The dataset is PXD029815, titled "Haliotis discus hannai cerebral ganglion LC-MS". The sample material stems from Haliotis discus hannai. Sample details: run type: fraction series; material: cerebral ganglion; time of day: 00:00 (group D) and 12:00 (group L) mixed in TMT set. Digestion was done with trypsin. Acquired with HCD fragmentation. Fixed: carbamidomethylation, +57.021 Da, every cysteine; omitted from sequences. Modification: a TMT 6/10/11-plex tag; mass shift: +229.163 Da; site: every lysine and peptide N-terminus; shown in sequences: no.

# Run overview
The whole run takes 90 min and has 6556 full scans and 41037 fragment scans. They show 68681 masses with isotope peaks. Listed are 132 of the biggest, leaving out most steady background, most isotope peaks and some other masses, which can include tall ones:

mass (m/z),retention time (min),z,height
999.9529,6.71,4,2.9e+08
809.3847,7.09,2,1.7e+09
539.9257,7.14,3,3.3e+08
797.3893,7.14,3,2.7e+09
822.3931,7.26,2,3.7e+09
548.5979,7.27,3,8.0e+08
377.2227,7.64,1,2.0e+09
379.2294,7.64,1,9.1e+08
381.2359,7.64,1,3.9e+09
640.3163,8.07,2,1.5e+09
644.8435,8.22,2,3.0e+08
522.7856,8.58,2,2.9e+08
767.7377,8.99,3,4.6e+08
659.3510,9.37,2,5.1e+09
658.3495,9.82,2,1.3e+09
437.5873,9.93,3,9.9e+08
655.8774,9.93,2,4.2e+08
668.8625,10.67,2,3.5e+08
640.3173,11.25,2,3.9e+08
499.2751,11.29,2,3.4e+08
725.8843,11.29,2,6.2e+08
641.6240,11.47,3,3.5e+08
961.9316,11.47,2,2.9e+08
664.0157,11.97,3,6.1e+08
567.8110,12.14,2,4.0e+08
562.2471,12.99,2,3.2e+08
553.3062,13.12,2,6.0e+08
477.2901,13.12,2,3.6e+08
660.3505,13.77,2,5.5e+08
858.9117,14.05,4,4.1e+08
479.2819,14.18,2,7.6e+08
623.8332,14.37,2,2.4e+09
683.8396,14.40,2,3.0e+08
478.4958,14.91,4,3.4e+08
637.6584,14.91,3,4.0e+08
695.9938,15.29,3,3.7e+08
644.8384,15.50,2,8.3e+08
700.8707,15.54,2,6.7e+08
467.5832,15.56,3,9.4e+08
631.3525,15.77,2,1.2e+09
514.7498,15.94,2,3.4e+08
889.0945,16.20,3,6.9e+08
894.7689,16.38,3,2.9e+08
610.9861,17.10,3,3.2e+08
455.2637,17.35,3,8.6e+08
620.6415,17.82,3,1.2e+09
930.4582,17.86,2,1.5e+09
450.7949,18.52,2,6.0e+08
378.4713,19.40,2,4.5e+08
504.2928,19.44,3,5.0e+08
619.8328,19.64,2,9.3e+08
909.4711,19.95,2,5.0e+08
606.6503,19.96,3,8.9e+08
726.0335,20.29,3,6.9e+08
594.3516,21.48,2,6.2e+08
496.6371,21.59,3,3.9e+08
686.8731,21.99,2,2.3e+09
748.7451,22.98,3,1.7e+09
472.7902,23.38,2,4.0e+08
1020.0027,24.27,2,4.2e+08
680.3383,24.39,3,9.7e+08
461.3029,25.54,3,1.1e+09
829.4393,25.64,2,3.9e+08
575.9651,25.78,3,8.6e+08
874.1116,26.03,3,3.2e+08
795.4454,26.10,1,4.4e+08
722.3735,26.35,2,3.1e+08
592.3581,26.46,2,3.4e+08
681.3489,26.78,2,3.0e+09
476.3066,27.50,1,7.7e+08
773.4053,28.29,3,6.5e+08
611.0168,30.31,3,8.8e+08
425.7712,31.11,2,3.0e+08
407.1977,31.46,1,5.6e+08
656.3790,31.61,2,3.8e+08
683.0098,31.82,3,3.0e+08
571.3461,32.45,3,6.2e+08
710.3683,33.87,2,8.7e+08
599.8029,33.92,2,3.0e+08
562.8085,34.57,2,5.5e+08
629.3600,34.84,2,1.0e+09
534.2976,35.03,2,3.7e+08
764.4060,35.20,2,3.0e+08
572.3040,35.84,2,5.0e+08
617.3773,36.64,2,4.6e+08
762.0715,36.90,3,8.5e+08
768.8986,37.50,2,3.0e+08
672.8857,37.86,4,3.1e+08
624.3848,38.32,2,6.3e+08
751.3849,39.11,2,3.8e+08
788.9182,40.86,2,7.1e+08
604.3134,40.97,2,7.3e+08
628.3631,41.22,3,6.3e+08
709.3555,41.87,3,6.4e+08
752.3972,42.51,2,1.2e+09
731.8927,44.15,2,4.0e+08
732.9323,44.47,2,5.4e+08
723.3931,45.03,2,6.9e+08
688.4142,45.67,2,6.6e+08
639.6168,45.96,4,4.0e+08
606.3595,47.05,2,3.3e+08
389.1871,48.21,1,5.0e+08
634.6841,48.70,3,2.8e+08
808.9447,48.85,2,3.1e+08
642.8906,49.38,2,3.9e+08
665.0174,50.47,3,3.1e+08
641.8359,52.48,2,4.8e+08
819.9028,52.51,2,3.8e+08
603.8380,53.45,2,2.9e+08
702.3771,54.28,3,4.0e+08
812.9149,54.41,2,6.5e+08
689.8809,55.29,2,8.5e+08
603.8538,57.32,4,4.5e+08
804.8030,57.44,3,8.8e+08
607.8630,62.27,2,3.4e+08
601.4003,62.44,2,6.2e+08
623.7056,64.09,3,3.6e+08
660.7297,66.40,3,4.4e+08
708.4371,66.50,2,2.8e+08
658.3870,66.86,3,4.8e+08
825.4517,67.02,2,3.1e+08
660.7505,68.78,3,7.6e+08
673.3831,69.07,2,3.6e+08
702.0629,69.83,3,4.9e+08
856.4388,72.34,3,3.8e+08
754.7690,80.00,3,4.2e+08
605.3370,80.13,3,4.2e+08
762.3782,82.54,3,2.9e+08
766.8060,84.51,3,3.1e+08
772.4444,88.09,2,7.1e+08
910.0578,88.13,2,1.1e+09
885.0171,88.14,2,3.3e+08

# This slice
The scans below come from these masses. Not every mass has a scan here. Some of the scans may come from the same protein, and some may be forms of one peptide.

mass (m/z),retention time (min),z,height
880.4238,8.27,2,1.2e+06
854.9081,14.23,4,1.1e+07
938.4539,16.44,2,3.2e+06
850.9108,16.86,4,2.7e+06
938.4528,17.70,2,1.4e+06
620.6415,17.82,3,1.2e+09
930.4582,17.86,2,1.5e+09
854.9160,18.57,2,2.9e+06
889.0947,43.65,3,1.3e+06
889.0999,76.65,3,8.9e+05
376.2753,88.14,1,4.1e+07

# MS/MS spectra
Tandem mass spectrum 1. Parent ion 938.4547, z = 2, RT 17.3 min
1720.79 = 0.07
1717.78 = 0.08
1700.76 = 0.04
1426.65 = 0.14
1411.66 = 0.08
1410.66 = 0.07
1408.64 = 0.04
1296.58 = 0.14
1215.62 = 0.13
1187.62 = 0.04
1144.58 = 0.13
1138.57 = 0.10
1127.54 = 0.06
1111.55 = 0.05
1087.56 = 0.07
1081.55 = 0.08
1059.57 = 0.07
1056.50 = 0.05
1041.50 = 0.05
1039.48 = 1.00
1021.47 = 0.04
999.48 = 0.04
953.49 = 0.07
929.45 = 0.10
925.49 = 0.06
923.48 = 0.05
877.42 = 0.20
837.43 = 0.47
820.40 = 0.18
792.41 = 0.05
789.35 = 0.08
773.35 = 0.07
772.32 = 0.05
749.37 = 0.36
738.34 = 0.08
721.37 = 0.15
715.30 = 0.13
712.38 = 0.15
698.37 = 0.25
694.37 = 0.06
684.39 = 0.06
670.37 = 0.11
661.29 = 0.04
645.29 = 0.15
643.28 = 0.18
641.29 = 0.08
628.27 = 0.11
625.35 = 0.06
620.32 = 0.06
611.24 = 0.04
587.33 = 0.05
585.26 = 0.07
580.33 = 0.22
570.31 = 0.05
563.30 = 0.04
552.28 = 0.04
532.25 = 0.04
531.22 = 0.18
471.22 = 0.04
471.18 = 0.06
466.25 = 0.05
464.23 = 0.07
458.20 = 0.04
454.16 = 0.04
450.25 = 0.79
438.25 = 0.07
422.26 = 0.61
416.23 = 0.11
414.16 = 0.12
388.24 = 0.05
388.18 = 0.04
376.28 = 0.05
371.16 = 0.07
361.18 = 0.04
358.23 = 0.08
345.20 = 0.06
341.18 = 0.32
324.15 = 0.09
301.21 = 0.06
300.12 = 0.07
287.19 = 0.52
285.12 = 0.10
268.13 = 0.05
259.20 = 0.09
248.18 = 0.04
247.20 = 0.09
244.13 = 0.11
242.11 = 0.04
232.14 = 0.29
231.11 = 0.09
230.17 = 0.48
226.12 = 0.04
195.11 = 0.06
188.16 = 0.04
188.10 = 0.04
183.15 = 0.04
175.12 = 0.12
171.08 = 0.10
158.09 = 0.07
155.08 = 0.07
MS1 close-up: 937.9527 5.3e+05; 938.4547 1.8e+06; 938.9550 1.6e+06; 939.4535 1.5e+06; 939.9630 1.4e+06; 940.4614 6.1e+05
Peaks accounted for: 175.12: y1 | 232.14: y2 | 361.18: y3 | 532.25: y5 | 645.29: y6 | 773.35: y8 | 999.48: y10 | 1056.50: y11 | 1127.54: y12 | 1426.65: y15 | 287.19: b1 | 450.25: b2 | 563.30: b3 | 620.32: b4 | 749.37: b5 | 820.40: b6 | 877.42: b7 | 158.09: y1-NH3 | 458.20: y4-NH3 | 628.27: y6-NH3 | 1039.48: y11-NH3 | 1296.58: y14-NH3 | 1408.64: y15-H2O | 259.20: a1 | 422.26: a2 | 721.37: a5 | 792.41: a6 | 929.45: parent-H2O^2 | 171.08: P[Oxidation]G internal | 242.11: AGP[Oxidation] internal | 285.12: P[Oxidation]GN internal | 300.12: P[Oxidation]GE internal | 341.18: GP[Oxidation]IG internal | 371.16: P[Oxidation]GEA internal | 414.16: P[Oxidation]GNE internal | 471.18: P[Oxidation]GNEG internal | 230.17: whole tag
Sequence: GYP[Oxidation]GEAGP[Oxidation]IGAP[Oxidation]GNEGR (0.75)

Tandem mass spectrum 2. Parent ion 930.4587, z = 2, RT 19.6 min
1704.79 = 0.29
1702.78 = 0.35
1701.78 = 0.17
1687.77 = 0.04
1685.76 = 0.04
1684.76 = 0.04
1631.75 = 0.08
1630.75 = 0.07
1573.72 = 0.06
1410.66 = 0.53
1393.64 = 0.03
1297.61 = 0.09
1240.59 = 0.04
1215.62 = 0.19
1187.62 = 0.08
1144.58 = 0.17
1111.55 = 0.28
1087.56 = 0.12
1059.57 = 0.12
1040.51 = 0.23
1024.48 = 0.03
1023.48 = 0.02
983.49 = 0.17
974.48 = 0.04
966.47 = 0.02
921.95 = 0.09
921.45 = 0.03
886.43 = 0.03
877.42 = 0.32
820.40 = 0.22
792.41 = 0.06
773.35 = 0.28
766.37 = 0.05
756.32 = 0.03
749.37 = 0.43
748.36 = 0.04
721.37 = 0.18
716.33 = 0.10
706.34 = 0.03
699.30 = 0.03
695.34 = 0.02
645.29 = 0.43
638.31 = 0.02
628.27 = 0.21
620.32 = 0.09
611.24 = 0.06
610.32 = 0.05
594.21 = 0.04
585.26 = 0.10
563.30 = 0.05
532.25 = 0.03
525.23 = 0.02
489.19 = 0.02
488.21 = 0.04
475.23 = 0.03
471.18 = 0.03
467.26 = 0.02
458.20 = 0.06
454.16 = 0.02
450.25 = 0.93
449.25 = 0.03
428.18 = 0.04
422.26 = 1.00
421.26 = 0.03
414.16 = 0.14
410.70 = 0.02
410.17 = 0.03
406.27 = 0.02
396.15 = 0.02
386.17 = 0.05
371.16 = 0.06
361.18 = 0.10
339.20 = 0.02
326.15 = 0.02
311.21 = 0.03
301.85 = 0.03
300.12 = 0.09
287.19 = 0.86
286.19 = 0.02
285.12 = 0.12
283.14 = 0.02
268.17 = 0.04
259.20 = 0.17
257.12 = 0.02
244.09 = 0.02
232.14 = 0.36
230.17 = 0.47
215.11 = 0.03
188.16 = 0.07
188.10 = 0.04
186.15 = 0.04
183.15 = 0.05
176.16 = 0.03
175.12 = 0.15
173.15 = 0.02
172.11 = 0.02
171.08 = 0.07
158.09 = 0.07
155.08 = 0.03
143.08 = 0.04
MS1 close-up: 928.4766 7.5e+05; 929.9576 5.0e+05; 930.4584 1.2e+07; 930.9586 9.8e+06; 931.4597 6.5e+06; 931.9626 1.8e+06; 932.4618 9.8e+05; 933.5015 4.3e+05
Peaks accounted for: 175.12: y1 | 232.14: y2 | 361.18: y3 | 475.23: y4 | 532.25: y5 | 645.29: y6 | 716.33: y7 | 773.35: y8 | 886.43: y9 | 983.49: y10 | 1040.51: y11 | 1111.55: y12 | 1240.59: y13 | 1297.61: y14 | 1410.66: y15 | 1573.72: y16 | 287.19: b1 | 450.25: b2 | 563.30: b3 | 620.32: b4 | 749.37: b5 | 820.40: b6 | 877.42: b7 | 974.48: b8 | 1087.56: b9 | 1144.58: b10 | 1215.62: b11 | 158.09: y1-NH3 | 215.11: y2-NH3 | 458.20: y4-NH3 | 628.27: y6-NH3 | 699.30: y7-NH3 | 756.32: y8-NH3 | 966.47: y10-NH3 | 1023.48: y11-NH3 | 1393.64: y15-NH3 | 259.20: a1 | 422.26: a2 | 721.37: a5 | 792.41: a6 | 1059.57: a9 | 1187.62: a11 | 921.45: parent-H2O^2 | 921.95: parent-NH3^2 | 143.08: P[Oxidation]G-CO internal | 155.08: GP internal | 171.08: P[Oxidation]G internal | 244.09: NE internal | 268.17: GPI internal | 285.12: P[Oxidation]GN internal | 300.12: P[Oxidation]GE internal | 339.20: AGPI internal | 371.16: P[Oxidation]GEA internal | 414.16: P[Oxidation]GNE internal | 428.18: P[Oxidation]GEAG internal | 471.18: P[Oxidation]GNEG internal | 525.23: P[Oxidation]GEAGP internal | 230.17: whole tag
Sequence: GYP[Oxidation]GEAGPIGAP[Oxidation]GNEGR (0.90)

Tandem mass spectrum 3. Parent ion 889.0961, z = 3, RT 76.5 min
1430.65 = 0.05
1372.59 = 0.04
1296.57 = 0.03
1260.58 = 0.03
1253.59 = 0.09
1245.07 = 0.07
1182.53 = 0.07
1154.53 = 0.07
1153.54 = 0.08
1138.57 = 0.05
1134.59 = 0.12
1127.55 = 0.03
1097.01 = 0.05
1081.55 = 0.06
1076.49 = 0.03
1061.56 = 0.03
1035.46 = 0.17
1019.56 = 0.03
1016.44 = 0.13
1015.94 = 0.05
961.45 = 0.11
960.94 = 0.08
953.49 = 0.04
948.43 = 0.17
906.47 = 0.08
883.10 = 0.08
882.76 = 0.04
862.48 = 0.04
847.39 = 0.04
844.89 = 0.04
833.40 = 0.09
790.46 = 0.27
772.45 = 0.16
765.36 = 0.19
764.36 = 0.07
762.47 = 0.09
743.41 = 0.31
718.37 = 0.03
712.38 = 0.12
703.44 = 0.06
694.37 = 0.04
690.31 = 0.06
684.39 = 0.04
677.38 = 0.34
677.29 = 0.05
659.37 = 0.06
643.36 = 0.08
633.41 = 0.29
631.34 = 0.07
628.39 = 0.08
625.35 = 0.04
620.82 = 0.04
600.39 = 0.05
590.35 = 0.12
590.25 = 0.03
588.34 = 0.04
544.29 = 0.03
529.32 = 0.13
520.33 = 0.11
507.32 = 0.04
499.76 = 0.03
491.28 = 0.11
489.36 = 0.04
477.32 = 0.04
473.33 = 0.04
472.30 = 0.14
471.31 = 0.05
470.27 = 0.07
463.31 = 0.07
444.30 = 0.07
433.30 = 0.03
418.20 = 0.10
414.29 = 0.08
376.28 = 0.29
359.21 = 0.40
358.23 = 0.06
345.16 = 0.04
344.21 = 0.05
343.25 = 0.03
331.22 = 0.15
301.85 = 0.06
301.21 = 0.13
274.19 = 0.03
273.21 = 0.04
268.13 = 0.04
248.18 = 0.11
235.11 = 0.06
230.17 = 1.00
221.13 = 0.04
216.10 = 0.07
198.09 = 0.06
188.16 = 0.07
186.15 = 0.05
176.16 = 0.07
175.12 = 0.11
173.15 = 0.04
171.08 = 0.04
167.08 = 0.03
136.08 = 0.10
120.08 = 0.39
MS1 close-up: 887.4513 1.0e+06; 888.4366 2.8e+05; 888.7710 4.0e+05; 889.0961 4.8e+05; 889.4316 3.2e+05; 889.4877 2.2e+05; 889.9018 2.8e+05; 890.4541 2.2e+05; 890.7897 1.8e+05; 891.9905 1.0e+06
Peaks accounted for: 175.12: y1 | 418.20: y4 | 590.25: y6 | 677.29: y7 | 847.39: y9 | 948.43: y10 | 1076.49: y12 | 1260.58: y14 | 1430.65: y16 | 764.36: y17^2 | 1154.53: y26^2 | 301.21: b1 | 358.23: b2 | 625.35: b5 | 712.38: b6 | 953.49: b9 | 1081.55: b10 | 1138.57: b11 | 694.37: b6-H2O | 273.21: a1 | 684.39: a6 | 883.10: parent-H2O^3 | 230.17: whole tag
Sequence: AGPP[Oxidation]GSP[Oxidation]GAQGPP[Oxidation]GPSGATGLSGDGGER (0.35)

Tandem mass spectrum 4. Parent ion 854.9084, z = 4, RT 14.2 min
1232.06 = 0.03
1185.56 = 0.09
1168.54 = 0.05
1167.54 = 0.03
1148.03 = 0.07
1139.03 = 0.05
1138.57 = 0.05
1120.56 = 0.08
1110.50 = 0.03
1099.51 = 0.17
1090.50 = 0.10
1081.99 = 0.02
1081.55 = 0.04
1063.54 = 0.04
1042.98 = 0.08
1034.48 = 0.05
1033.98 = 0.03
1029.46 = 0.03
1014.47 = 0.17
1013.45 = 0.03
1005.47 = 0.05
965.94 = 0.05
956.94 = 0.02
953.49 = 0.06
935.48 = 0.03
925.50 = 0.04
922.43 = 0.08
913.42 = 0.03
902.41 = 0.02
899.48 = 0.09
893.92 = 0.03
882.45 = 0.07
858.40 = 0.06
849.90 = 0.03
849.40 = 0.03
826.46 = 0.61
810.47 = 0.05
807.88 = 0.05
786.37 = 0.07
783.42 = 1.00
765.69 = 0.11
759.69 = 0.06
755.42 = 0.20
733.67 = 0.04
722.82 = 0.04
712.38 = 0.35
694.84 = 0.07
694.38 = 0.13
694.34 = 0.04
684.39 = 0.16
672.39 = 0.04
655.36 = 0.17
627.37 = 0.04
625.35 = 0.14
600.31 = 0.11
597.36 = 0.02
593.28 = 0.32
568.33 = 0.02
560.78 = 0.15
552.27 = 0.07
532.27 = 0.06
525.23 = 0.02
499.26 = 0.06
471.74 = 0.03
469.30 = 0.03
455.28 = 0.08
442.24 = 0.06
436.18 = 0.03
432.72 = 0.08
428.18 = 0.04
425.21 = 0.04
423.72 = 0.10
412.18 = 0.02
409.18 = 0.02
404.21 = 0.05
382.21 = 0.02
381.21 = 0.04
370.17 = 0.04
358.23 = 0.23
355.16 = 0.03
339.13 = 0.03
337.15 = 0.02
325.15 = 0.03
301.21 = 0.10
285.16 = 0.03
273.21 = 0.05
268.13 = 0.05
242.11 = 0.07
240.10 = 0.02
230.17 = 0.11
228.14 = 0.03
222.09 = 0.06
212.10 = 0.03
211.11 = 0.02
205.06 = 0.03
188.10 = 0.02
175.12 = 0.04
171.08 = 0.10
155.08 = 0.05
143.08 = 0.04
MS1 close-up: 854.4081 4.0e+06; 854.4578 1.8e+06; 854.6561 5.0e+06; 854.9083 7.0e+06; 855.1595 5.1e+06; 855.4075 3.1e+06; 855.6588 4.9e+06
Peaks accounted for: 175.12: y1 | 442.24: y4 | 499.26: y5 | 600.31: y6 | 786.37: y8 | 471.74: y9^2 | 1185.56: y12 | 593.28: y12^2 | 722.82: y15^2 | 807.88: y17^2 | 858.40: y18^2 | 893.92: y19^2 | 922.43: y20^2 | 965.94: y21^2 | 1014.47: y22^2 | 1042.98: y23^2 | 1168.54: y26^2 | 902.41: y30^3 | 301.21: b1 | 358.23: b2 | 455.28: b3 | 568.33: b4 | 625.35: b5 | 712.38: b6 | 882.45: b8 | 953.49: b9 | 1081.55: b10 | 1138.57: b11 | 425.21: y4-NH3 | 1167.54: y12-H2O | 849.40: y18-H2O^2 | 913.42: y20-H2O^2 | 956.94: y21-H2O^2 | 1005.47: y22-H2O^2 | 1033.98: y23-H2O^2 | 1034.48: y23-NH3^2 | 935.48: b9-H2O | 1063.54: b10-H2O | 1120.56: b11-H2O | 273.21: a1 | 597.36: a5 | 684.39: a6 | 925.50: a9 | 242.11: P[Oxidation]GA internal | 268.13: GPP[Oxidation] internal | 325.15: GPP[Oxidation]G internal | 355.16: PP[Oxidation]GS internal | 370.17: P[Oxidation]GAQ internal | 428.18: P[Oxidation]GSP[Oxidation]G internal | 525.23: PP[Oxidation]GSP[Oxidation]G internal | 230.17: whole tag | 849.90: y18-H2O^2 13C
Sequence: AGPP[Oxidation]GSP[Oxidation]GAQGPPGPSGATGLSGDGGERGETGPP[Oxidation]GR (0.35)

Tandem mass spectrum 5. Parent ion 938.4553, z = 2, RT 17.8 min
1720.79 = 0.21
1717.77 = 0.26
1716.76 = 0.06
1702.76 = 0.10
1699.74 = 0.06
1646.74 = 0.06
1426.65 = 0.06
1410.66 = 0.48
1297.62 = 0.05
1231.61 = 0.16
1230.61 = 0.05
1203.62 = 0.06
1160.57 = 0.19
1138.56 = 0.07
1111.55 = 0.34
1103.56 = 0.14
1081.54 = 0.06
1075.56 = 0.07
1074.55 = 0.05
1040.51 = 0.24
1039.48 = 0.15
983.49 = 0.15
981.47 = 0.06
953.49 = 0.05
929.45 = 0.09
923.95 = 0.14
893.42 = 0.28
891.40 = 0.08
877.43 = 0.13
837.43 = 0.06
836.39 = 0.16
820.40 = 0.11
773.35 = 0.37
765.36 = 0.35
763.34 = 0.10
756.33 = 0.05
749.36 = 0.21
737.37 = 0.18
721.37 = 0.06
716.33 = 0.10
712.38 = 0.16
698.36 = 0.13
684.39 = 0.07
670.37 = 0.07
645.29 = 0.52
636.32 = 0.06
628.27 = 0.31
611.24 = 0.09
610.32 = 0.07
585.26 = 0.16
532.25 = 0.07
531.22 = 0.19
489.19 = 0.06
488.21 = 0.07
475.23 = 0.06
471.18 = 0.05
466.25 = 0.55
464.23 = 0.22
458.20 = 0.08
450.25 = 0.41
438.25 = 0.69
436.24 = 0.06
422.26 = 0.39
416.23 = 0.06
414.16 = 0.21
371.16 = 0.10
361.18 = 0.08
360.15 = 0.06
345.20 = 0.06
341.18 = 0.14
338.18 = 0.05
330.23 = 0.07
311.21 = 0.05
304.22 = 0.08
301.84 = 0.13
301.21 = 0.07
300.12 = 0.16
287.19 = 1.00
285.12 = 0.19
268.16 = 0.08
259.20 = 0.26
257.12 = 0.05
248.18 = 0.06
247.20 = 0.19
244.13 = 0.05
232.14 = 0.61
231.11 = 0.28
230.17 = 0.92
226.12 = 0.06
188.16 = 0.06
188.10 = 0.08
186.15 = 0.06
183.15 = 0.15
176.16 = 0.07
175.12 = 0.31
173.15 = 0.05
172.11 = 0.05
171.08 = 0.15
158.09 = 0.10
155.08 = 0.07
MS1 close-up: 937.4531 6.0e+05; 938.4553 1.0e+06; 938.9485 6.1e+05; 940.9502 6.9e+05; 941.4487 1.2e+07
Relative to scan 2, the neutral mass is about 15.99 Da heavier. Recurring here: that scan's y1, y2, y3, y4, y5, y6, y7 and y8. Moved by the same mass: that scan's b9 to 1103.56, b10 to 1160.57, b11 to 1231.61, y15 to 1426.65.
Peaks accounted for: 175.12: y1 | 232.14: y2 | 361.18: y3 | 475.23: y4 | 532.25: y5 | 645.29: y6 | 716.33: y7 | 773.35: y8 | 1426.65: y15 | 287.19: b1 | 450.25: b2 | 749.36: b5 | 820.40: b6 | 877.43: b7 | 1103.56: b9 | 1160.57: b10 | 1231.61: b11 | 158.09: y1-NH3 | 458.20: y4-NH3 | 628.27: y6-NH3 | 756.33: y8-NH3 | 981.47: y10-H2O | 1039.48: y11-NH3 | 259.20: a1 | 422.26: a2 | 721.37: a5 | 1075.56: a9 | 1203.62: a11 | 929.45: parent-H2O^2 | 285.12: P[Oxidation]GN internal | 300.12: P[Oxidation]GE internal | 341.18: GP[Oxidation]IG internal | 371.16: P[Oxidation]GEA internal | 414.16: P[Oxidation]GNE internal | 471.18: P[Oxidation]GNEG internal | 230.17: whole tag
Sequence: GYP[Oxidation]GEAGP[Oxidation]IGAP[Oxidation]GNEGR (0.65)

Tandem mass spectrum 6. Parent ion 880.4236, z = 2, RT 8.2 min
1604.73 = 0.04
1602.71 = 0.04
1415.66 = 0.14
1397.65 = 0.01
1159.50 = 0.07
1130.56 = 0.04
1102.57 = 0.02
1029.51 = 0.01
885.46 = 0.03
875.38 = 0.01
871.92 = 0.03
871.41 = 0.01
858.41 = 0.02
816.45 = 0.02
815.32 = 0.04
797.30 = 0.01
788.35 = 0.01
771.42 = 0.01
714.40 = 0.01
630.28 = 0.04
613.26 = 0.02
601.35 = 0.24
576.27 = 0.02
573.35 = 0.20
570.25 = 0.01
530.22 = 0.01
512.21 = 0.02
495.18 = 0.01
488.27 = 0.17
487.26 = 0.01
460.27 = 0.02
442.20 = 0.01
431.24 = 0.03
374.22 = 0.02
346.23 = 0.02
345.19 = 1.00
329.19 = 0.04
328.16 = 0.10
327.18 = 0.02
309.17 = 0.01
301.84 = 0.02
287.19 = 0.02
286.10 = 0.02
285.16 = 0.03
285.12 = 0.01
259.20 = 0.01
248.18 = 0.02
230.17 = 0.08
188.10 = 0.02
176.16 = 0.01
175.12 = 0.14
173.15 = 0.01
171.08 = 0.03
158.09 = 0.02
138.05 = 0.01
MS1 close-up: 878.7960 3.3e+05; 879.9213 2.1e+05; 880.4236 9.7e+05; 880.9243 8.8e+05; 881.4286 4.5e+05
Peaks accounted for: 175.12: y1 | 345.19: y3 | 630.28: y6 | 788.35: y8 | 875.38: y9 | 1159.50: y12 | 287.19: b1 | 374.22: b2 | 431.24: b3 | 488.27: b4 | 601.35: b5 | 714.40: b6 | 771.42: b7 | 885.46: b8 | 1029.51: b10 | 1130.56: b11 | 1415.66: b14 | 158.09: y1-NH3 | 327.18: y3-H2O | 328.16: y3-NH3 | 442.20: y4-H2O | 613.26: y6-NH3 | 1397.65: b14-H2O | 259.20: a1 | 346.23: a2 | 460.27: a4 | 573.35: a5 | 1102.57: a11 | 871.41: parent-H2O^2 | 871.92: parent-NH3^2 | 171.08: P[Oxidation]G internal | 285.12: P[Oxidation]GN internal | 286.10: P[Oxidation]GD internal | 530.22: P[Oxidation]GNSGT internal | 230.17: whole tag
Sequence: GSGGIP[Oxidation]GNSGTP[Oxidation]GDP[Oxidation]GR (0.75)

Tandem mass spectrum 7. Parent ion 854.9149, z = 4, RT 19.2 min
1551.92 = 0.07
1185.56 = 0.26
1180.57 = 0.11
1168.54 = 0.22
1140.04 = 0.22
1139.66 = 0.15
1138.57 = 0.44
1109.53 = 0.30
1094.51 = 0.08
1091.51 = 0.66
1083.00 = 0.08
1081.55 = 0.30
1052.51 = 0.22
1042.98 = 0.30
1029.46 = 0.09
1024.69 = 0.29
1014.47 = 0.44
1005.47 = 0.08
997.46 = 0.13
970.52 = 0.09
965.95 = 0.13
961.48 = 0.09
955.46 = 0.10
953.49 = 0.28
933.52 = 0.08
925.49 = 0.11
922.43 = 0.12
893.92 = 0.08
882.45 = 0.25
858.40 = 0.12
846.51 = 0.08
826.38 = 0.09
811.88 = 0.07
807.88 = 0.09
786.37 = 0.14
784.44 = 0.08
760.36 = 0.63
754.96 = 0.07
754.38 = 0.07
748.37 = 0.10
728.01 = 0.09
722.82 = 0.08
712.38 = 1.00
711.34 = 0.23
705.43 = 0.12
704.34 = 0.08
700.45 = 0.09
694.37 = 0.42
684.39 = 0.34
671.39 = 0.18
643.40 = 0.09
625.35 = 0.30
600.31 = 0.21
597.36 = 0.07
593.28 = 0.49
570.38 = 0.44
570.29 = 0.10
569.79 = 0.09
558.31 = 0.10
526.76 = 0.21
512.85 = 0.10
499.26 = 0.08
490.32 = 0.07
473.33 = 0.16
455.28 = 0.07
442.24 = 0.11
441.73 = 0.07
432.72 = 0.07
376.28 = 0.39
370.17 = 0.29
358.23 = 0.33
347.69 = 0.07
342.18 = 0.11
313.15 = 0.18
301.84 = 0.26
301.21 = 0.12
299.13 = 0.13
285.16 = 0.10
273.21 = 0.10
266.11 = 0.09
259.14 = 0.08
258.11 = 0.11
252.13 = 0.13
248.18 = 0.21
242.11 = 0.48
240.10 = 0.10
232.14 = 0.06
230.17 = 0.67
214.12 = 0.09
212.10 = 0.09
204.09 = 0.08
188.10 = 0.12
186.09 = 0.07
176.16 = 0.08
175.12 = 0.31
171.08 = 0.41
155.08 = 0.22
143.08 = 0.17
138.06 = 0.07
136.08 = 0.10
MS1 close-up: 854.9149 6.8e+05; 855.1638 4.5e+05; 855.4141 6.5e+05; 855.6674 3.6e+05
Peaks accounted for: 175.12: y1 | 232.14: y2 | 442.24: y4 | 499.26: y5 | 600.31: y6 | 786.37: y8 | 1185.56: y12 | 593.28: y12^2 | 722.82: y15^2 | 807.88: y17^2 | 858.40: y18^2 | 893.92: y19^2 | 922.43: y20^2 | 965.95: y21^2 | 1014.47: y22^2 | 1042.98: y23^2 | 1091.51: y24^2 | 728.01: y24^3 | 1140.04: y25^2 | 760.36: y25^3 | 1168.54: y26^2 | 301.21: b1 | 358.23: b2 | 455.28: b3 | 625.35: b5 | 712.38: b6 | 882.45: b8 | 953.49: b9 | 1081.55: b10 | 1138.57: b11 | 711.34: y7-H2O | 1005.47: y22-H2O^2 | 1083.00: y24-NH3^2 | 694.37: b6-H2O | 273.21: a1 | 597.36: a5 | 684.39: a6 | 925.49: a9 | 143.08: P[Oxidation]G-CO internal | 155.08: GP internal | 171.08: P[Oxidation]G internal | 186.09: QG internal | 240.10: P[Oxidation]GS-H2O internal | 242.11: P[Oxidation]GA internal | 252.13: GPP internal | 258.11: P[Oxidation]GS internal | 299.13: GPSG internal | 313.15: PSGA internal | 370.17: P[Oxidation]GAQ internal | 230.17: whole tag
Sequence: AGPP[Oxidation]GSP[Oxidation]GAQGPPGPSGATGLSGDGGERGETGPP[Oxidation]GR (0.70)

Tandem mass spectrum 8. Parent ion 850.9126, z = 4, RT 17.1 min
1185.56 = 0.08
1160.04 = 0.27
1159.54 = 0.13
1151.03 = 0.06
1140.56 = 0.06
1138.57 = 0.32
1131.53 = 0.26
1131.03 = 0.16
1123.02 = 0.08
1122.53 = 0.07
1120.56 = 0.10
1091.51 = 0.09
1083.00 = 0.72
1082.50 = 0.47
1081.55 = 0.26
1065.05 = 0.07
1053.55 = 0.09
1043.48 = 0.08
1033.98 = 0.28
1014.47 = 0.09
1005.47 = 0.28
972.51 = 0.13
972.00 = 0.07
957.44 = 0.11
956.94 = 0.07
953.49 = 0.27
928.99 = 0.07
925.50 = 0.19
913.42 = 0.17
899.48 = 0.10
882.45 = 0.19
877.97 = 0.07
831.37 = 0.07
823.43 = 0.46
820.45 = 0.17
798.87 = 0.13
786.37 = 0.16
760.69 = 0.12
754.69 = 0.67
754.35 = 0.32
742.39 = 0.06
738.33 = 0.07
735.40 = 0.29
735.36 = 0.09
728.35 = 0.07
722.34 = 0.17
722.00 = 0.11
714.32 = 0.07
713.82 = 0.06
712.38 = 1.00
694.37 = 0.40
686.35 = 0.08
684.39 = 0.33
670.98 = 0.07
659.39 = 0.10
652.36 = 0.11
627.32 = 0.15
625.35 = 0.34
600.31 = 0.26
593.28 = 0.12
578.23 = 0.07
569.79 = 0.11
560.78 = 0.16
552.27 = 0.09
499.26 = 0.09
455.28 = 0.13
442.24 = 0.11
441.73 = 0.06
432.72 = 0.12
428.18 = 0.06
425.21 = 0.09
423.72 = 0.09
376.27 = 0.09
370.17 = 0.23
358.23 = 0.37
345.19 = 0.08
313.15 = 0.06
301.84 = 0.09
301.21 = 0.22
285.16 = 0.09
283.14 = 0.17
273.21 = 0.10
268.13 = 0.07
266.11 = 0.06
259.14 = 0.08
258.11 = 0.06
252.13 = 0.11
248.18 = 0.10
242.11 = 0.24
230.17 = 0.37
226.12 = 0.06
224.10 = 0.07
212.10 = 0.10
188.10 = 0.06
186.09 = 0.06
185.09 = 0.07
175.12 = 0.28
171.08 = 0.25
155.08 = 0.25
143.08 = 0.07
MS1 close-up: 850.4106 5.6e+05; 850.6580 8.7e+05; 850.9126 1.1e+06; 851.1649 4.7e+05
Peaks accounted for: 175.12: y1 | 345.19: y3 | 442.24: y4 | 499.26: y5 | 600.31: y6 | 786.37: y8 | 1185.56: y12 | 593.28: y12^2 | 1014.47: y22^2 | 1091.51: y24^2 | 301.21: b1 | 358.23: b2 | 455.28: b3 | 625.35: b5 | 712.38: b6 | 425.21: y4-NH3 | 713.82: y15-H2O^2 | 714.32: y15-NH3^2 | 798.87: y17-H2O^2 | 913.42: y20-H2O^2 | 956.94: y21-H2O^2 | 1005.47: y22-H2O^2 | 1033.98: y23-H2O^2 | 1082.50: y24-H2O^2 | 1083.00: y24-NH3^2 | 1131.03: y25-H2O^2 | 1131.53: y25-NH3^2 | 1159.54: y26-H2O^2 | 1160.04: y26-NH3^2 | 694.37: b6-H2O | 273.21: a1 | 684.39: a6 | 143.08: P[Oxidation]G-CO internal | 155.08: GP internal | 171.08: P[Oxidation]G internal | 185.09: SP internal | 186.09: QG internal | 224.10: GSP-H2O internal | 226.12: PGA internal | 242.11: GSP internal | 252.13: GPP internal | 258.11: P[Oxidation]GS internal | 268.13: GPP[Oxidation] internal | 283.14: QGP internal | 313.15: SPGA internal | 230.17: whole tag | 957.44: y21-H2O^2 13C
Sequence: AGPP[Oxidation]GSPGAQGPPGPSGATGLSGDGGERGETGPP[Oxidation]GR (0.40)

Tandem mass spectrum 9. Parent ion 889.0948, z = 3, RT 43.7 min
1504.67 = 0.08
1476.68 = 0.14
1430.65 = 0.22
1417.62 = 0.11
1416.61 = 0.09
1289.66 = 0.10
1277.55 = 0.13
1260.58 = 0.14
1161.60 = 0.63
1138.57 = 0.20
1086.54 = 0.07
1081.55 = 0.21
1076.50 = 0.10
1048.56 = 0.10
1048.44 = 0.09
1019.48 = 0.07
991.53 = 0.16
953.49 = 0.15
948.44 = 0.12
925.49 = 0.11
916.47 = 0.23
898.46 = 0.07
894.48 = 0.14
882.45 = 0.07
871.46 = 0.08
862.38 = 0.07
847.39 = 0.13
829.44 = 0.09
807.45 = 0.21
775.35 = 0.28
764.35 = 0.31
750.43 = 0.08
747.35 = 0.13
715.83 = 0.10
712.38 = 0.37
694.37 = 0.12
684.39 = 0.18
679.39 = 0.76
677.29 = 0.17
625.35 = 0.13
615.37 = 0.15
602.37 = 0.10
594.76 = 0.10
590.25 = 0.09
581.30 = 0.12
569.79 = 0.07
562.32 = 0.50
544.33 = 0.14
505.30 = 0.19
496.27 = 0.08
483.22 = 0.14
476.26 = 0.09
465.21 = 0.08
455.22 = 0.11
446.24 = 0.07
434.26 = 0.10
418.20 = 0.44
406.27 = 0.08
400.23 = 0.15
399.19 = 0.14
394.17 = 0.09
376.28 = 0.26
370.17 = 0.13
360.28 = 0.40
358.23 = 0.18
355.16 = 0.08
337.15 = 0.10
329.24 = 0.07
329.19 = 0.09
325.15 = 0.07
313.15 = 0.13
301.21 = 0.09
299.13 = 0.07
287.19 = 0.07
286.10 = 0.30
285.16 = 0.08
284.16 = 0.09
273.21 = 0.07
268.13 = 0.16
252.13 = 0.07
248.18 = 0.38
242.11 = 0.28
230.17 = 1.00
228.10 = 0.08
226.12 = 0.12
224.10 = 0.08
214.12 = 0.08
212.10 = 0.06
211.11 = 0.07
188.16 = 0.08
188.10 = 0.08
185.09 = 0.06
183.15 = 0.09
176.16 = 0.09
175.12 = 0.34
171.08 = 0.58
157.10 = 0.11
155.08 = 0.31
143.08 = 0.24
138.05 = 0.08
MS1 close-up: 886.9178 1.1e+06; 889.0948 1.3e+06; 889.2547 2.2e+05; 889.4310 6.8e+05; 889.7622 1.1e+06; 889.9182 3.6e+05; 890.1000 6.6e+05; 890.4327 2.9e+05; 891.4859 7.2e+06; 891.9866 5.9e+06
Peaks accounted for: 175.12: y1 | 418.20: y4 | 590.25: y6 | 677.29: y7 | 847.39: y9 | 948.44: y10 | 1019.48: y11 | 1076.50: y12 | 1260.58: y14 | 1430.65: y16 | 715.83: y16^2 | 764.35: y17^2 | 301.21: b1 | 358.23: b2 | 625.35: b5 | 712.38: b6 | 882.45: b8 | 953.49: b9 | 1081.55: b10 | 1138.57: b11 | 694.37: b6-H2O | 273.21: a1 | 684.39: a6 | 925.49: a9 | 242.11: P[Oxidation]GA internal | 268.13: GPP[Oxidation] internal | 299.13: GPSG internal | 313.15: PSGA internal | 325.15: GPP[Oxidation]G internal | 355.16: PP[Oxidation]GS internal | 370.17: P[Oxidation]GAQ internal | 483.22: P[Oxidation]GPSGA internal | 230.17: whole tag
Sequence: AGPP[Oxidation]GSP[Oxidation]GAQGPP[Oxidation]GPSGATGLSGDGGER (0.70)

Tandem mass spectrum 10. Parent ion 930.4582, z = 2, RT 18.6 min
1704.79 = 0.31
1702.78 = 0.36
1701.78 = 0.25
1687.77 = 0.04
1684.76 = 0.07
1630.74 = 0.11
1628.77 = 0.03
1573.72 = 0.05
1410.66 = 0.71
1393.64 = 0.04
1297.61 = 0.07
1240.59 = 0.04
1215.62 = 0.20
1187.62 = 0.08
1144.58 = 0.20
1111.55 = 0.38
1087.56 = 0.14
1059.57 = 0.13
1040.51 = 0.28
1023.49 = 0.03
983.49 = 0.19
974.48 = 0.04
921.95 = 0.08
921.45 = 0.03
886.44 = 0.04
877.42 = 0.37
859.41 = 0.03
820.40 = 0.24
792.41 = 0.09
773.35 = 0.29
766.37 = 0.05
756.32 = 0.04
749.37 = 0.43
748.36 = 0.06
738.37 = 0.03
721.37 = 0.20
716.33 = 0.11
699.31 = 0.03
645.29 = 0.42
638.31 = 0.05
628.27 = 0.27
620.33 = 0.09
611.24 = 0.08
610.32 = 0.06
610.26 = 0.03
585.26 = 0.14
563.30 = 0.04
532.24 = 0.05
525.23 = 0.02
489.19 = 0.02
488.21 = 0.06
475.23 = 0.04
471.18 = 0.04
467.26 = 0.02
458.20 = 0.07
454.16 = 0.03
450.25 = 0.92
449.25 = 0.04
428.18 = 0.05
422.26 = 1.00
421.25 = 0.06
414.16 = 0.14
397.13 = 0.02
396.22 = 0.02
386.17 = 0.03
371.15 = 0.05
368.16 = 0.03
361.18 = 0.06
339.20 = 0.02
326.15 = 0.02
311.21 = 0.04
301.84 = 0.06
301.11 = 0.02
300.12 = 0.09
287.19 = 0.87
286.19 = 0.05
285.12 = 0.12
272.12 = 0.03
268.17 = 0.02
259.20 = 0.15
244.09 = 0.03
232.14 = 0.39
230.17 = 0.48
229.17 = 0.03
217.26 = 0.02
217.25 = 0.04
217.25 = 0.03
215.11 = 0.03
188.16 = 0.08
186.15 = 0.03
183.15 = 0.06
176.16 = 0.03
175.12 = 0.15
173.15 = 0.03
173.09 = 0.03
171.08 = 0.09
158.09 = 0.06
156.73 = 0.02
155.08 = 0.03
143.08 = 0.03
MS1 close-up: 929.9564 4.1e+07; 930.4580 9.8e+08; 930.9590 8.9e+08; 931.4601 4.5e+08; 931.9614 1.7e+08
The same precursor as scan 2. Recurring here: scan 2's y9, y10, y11, y12, y13, y14, y15 and y16.
Peaks accounted for: 175.12: y1 | 232.14: y2 | 361.18: y3 | 475.23: y4 | 532.24: y5 | 645.29: y6 | 716.33: y7 | 773.35: y8 | 886.44: y9 | 983.49: y10 | 1040.51: y11 | 1111.55: y12 | 1240.59: y13 | 1297.61: y14 | 1410.66: y15 | 1573.72: y16 | 287.19: b1 | 450.25: b2 | 563.30: b3 | 620.33: b4 | 749.37: b5 | 820.40: b6 | 877.42: b7 | 974.48: b8 | 1087.56: b9 | 1144.58: b10 | 1215.62: b11 | 1628.77: b15 | 158.09: y1-NH3 | 215.11: y2-NH3 | 458.20: y4-NH3 | 628.27: y6-NH3 | 699.31: y7-NH3 | 756.32: y8-NH3 | 1023.49: y11-NH3 | 1393.64: y15-NH3 | 859.41: b7-H2O | 259.20: a1 | 422.26: a2 | 721.37: a5 | 792.41: a6 | 1059.57: a9 | 1187.62: a11 | 921.45: parent-H2O^2 | 921.95: parent-NH3^2 | 143.08: P[Oxidation]G-CO internal | 155.08: GP internal | 171.08: P[Oxidation]G internal | 244.09: NE internal | 268.17: GPI internal | 285.12: P[Oxidation]GN internal | 300.12: P[Oxidation]GE internal | 301.11: GNE internal | 339.20: AGPI internal | 371.15: P[Oxidation]GEA internal | 414.16: P[Oxidation]GNE internal | 428.18: P[Oxidation]GEAG internal | 471.18: P[Oxidation]GNEG internal | 525.23: P[Oxidation]GEAGP internal | 230.17: whole tag
Sequence: GYP[Oxidation]GEAGPIGAP[Oxidation]GNEGR (0.90)

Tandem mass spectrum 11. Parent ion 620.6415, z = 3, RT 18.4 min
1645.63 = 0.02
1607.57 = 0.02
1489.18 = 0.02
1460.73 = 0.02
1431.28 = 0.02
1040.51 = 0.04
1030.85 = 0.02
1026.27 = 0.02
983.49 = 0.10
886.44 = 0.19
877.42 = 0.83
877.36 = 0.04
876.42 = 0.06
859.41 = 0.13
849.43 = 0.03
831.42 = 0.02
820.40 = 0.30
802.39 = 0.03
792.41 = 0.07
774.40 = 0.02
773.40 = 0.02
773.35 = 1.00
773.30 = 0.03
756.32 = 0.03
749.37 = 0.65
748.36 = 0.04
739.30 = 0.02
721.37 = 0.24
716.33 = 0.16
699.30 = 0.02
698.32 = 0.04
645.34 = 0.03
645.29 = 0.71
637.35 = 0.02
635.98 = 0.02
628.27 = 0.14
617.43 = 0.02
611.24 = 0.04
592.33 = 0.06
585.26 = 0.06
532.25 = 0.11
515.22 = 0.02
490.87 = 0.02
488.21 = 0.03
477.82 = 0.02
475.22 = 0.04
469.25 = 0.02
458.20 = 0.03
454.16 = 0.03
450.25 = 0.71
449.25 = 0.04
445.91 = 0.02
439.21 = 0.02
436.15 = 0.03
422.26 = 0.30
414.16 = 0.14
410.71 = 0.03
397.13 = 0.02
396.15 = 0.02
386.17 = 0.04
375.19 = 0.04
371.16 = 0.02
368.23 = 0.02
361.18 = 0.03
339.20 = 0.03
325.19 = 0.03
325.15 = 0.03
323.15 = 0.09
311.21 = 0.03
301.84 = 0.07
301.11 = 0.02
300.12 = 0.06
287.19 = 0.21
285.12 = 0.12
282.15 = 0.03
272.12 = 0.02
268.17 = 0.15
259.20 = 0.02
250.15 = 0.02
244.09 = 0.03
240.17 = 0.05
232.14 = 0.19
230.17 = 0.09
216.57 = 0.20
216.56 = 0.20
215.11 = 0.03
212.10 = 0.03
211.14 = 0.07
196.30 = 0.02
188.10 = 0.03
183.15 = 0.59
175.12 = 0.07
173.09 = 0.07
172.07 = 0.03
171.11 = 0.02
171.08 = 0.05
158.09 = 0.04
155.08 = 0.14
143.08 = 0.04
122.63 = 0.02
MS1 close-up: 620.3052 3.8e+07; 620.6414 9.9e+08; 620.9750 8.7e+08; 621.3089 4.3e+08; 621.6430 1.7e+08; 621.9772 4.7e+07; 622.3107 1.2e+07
Same neutral mass as scan 2, at another charge. The peaks in common include that scan's y4, y5, y6, y7, y8, y9, y10 and y11.
Peaks accounted for: 175.12: y1 | 232.14: y2 | 361.18: y3 | 475.22: y4 | 532.25: y5 | 645.29: y6 | 323.15: y6^2 | 716.33: y7 | 773.35: y8 | 886.44: y9 | 983.49: y10 | 1040.51: y11 | 287.19: b1 | 450.25: b2 | 749.37: b5 | 820.40: b6 | 877.42: b7 | 158.09: y1-NH3 | 215.11: y2-NH3 | 458.20: y4-NH3 | 515.22: y5-NH3 | 628.27: y6-NH3 | 698.32: y7-H2O | 699.30: y7-NH3 | 756.32: y8-NH3 | 802.39: b6-H2O | 859.41: b7-H2O | 259.20: a1 | 422.26: a2 | 721.37: a5 | 792.41: a6 | 849.43: a7 | 143.08: P[Oxidation]G-CO internal | 155.08: GP internal | 171.08: P[Oxidation]G internal | 171.11: IG internal | 172.07: GN internal | 183.15: PI-CO internal | 211.14: PI internal | 244.09: NE internal | 268.17: GPI internal | 285.12: P[Oxidation]GN internal | 300.12: P[Oxidation]GE internal | 301.11: GNE internal | 325.19: GPIG internal | 339.20: AGPI internal | 371.16: P[Oxidation]GEA internal | 414.16: P[Oxidation]GNE internal | 230.17: whole tag
Sequence: GYP[Oxidation]GEAGPIGAP[Oxidation]GNEGR (0.75)

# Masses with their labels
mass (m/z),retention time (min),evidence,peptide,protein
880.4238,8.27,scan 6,GSGGIP[Oxidation]GNSGTP[Oxidation]GDP[Oxidation]GR (uncertain),"Type I collagen (A0A3G1ZIU1), if the peptide is right"
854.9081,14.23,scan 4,AGPP[Oxidation]GSP[Oxidation]GAQGPPGPSGATGLSGDGGERGETGPP[Oxidation]GR (only a guess),"Type I collagen (A0A3G1ZIU1), if the peptide is right"
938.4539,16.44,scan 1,GYP[Oxidation]GEAGP[Oxidation]IGAP[Oxidation]GNEGR (uncertain),"Type I collagen (A0A3G1ZIU1), if the peptide is right"
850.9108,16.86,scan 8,AGPP[Oxidation]GSPGAQGPPGPSGATGLSGDGGERGETGPP[Oxidation]GR (only a guess),"Type I collagen (A0A3G1ZIU1), if the peptide is right"
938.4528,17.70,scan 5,GYP[Oxidation]GEAGP[Oxidation]IGAP[Oxidation]GNEGR (uncertain),"Type I collagen (A0A3G1ZIU1), if the peptide is right"
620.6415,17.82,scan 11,GYP[Oxidation]GEAGPIGAP[Oxidation]GNEGR (uncertain),"Type I collagen (A0A3G1ZIU1), if the peptide is right"
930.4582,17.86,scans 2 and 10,GYP[Oxidation]GEAGPIGAP[Oxidation]GNEGR,Type I collagen (A0A3G1ZIU1)
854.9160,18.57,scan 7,AGPP[Oxidation]GSP[Oxidation]GAQGPPGPSGATGLSGDGGERGETGPP[Oxidation]GR (uncertain),"Type I collagen (A0A3G1ZIU1), if the peptide is right"
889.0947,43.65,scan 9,AGPP[Oxidation]GSP[Oxidation]GAQGPP[Oxidation]GPSGATGLSGDGGER (uncertain),"Type I collagen (A0A3G1ZIU1), if the peptide is right"
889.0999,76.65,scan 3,AGPP[Oxidation]GSP[Oxidation]GAQGPP[Oxidation]GPSGATGLSGDGGER (only a guess),"Type I collagen (A0A3G1ZIU1), if the peptide is right"
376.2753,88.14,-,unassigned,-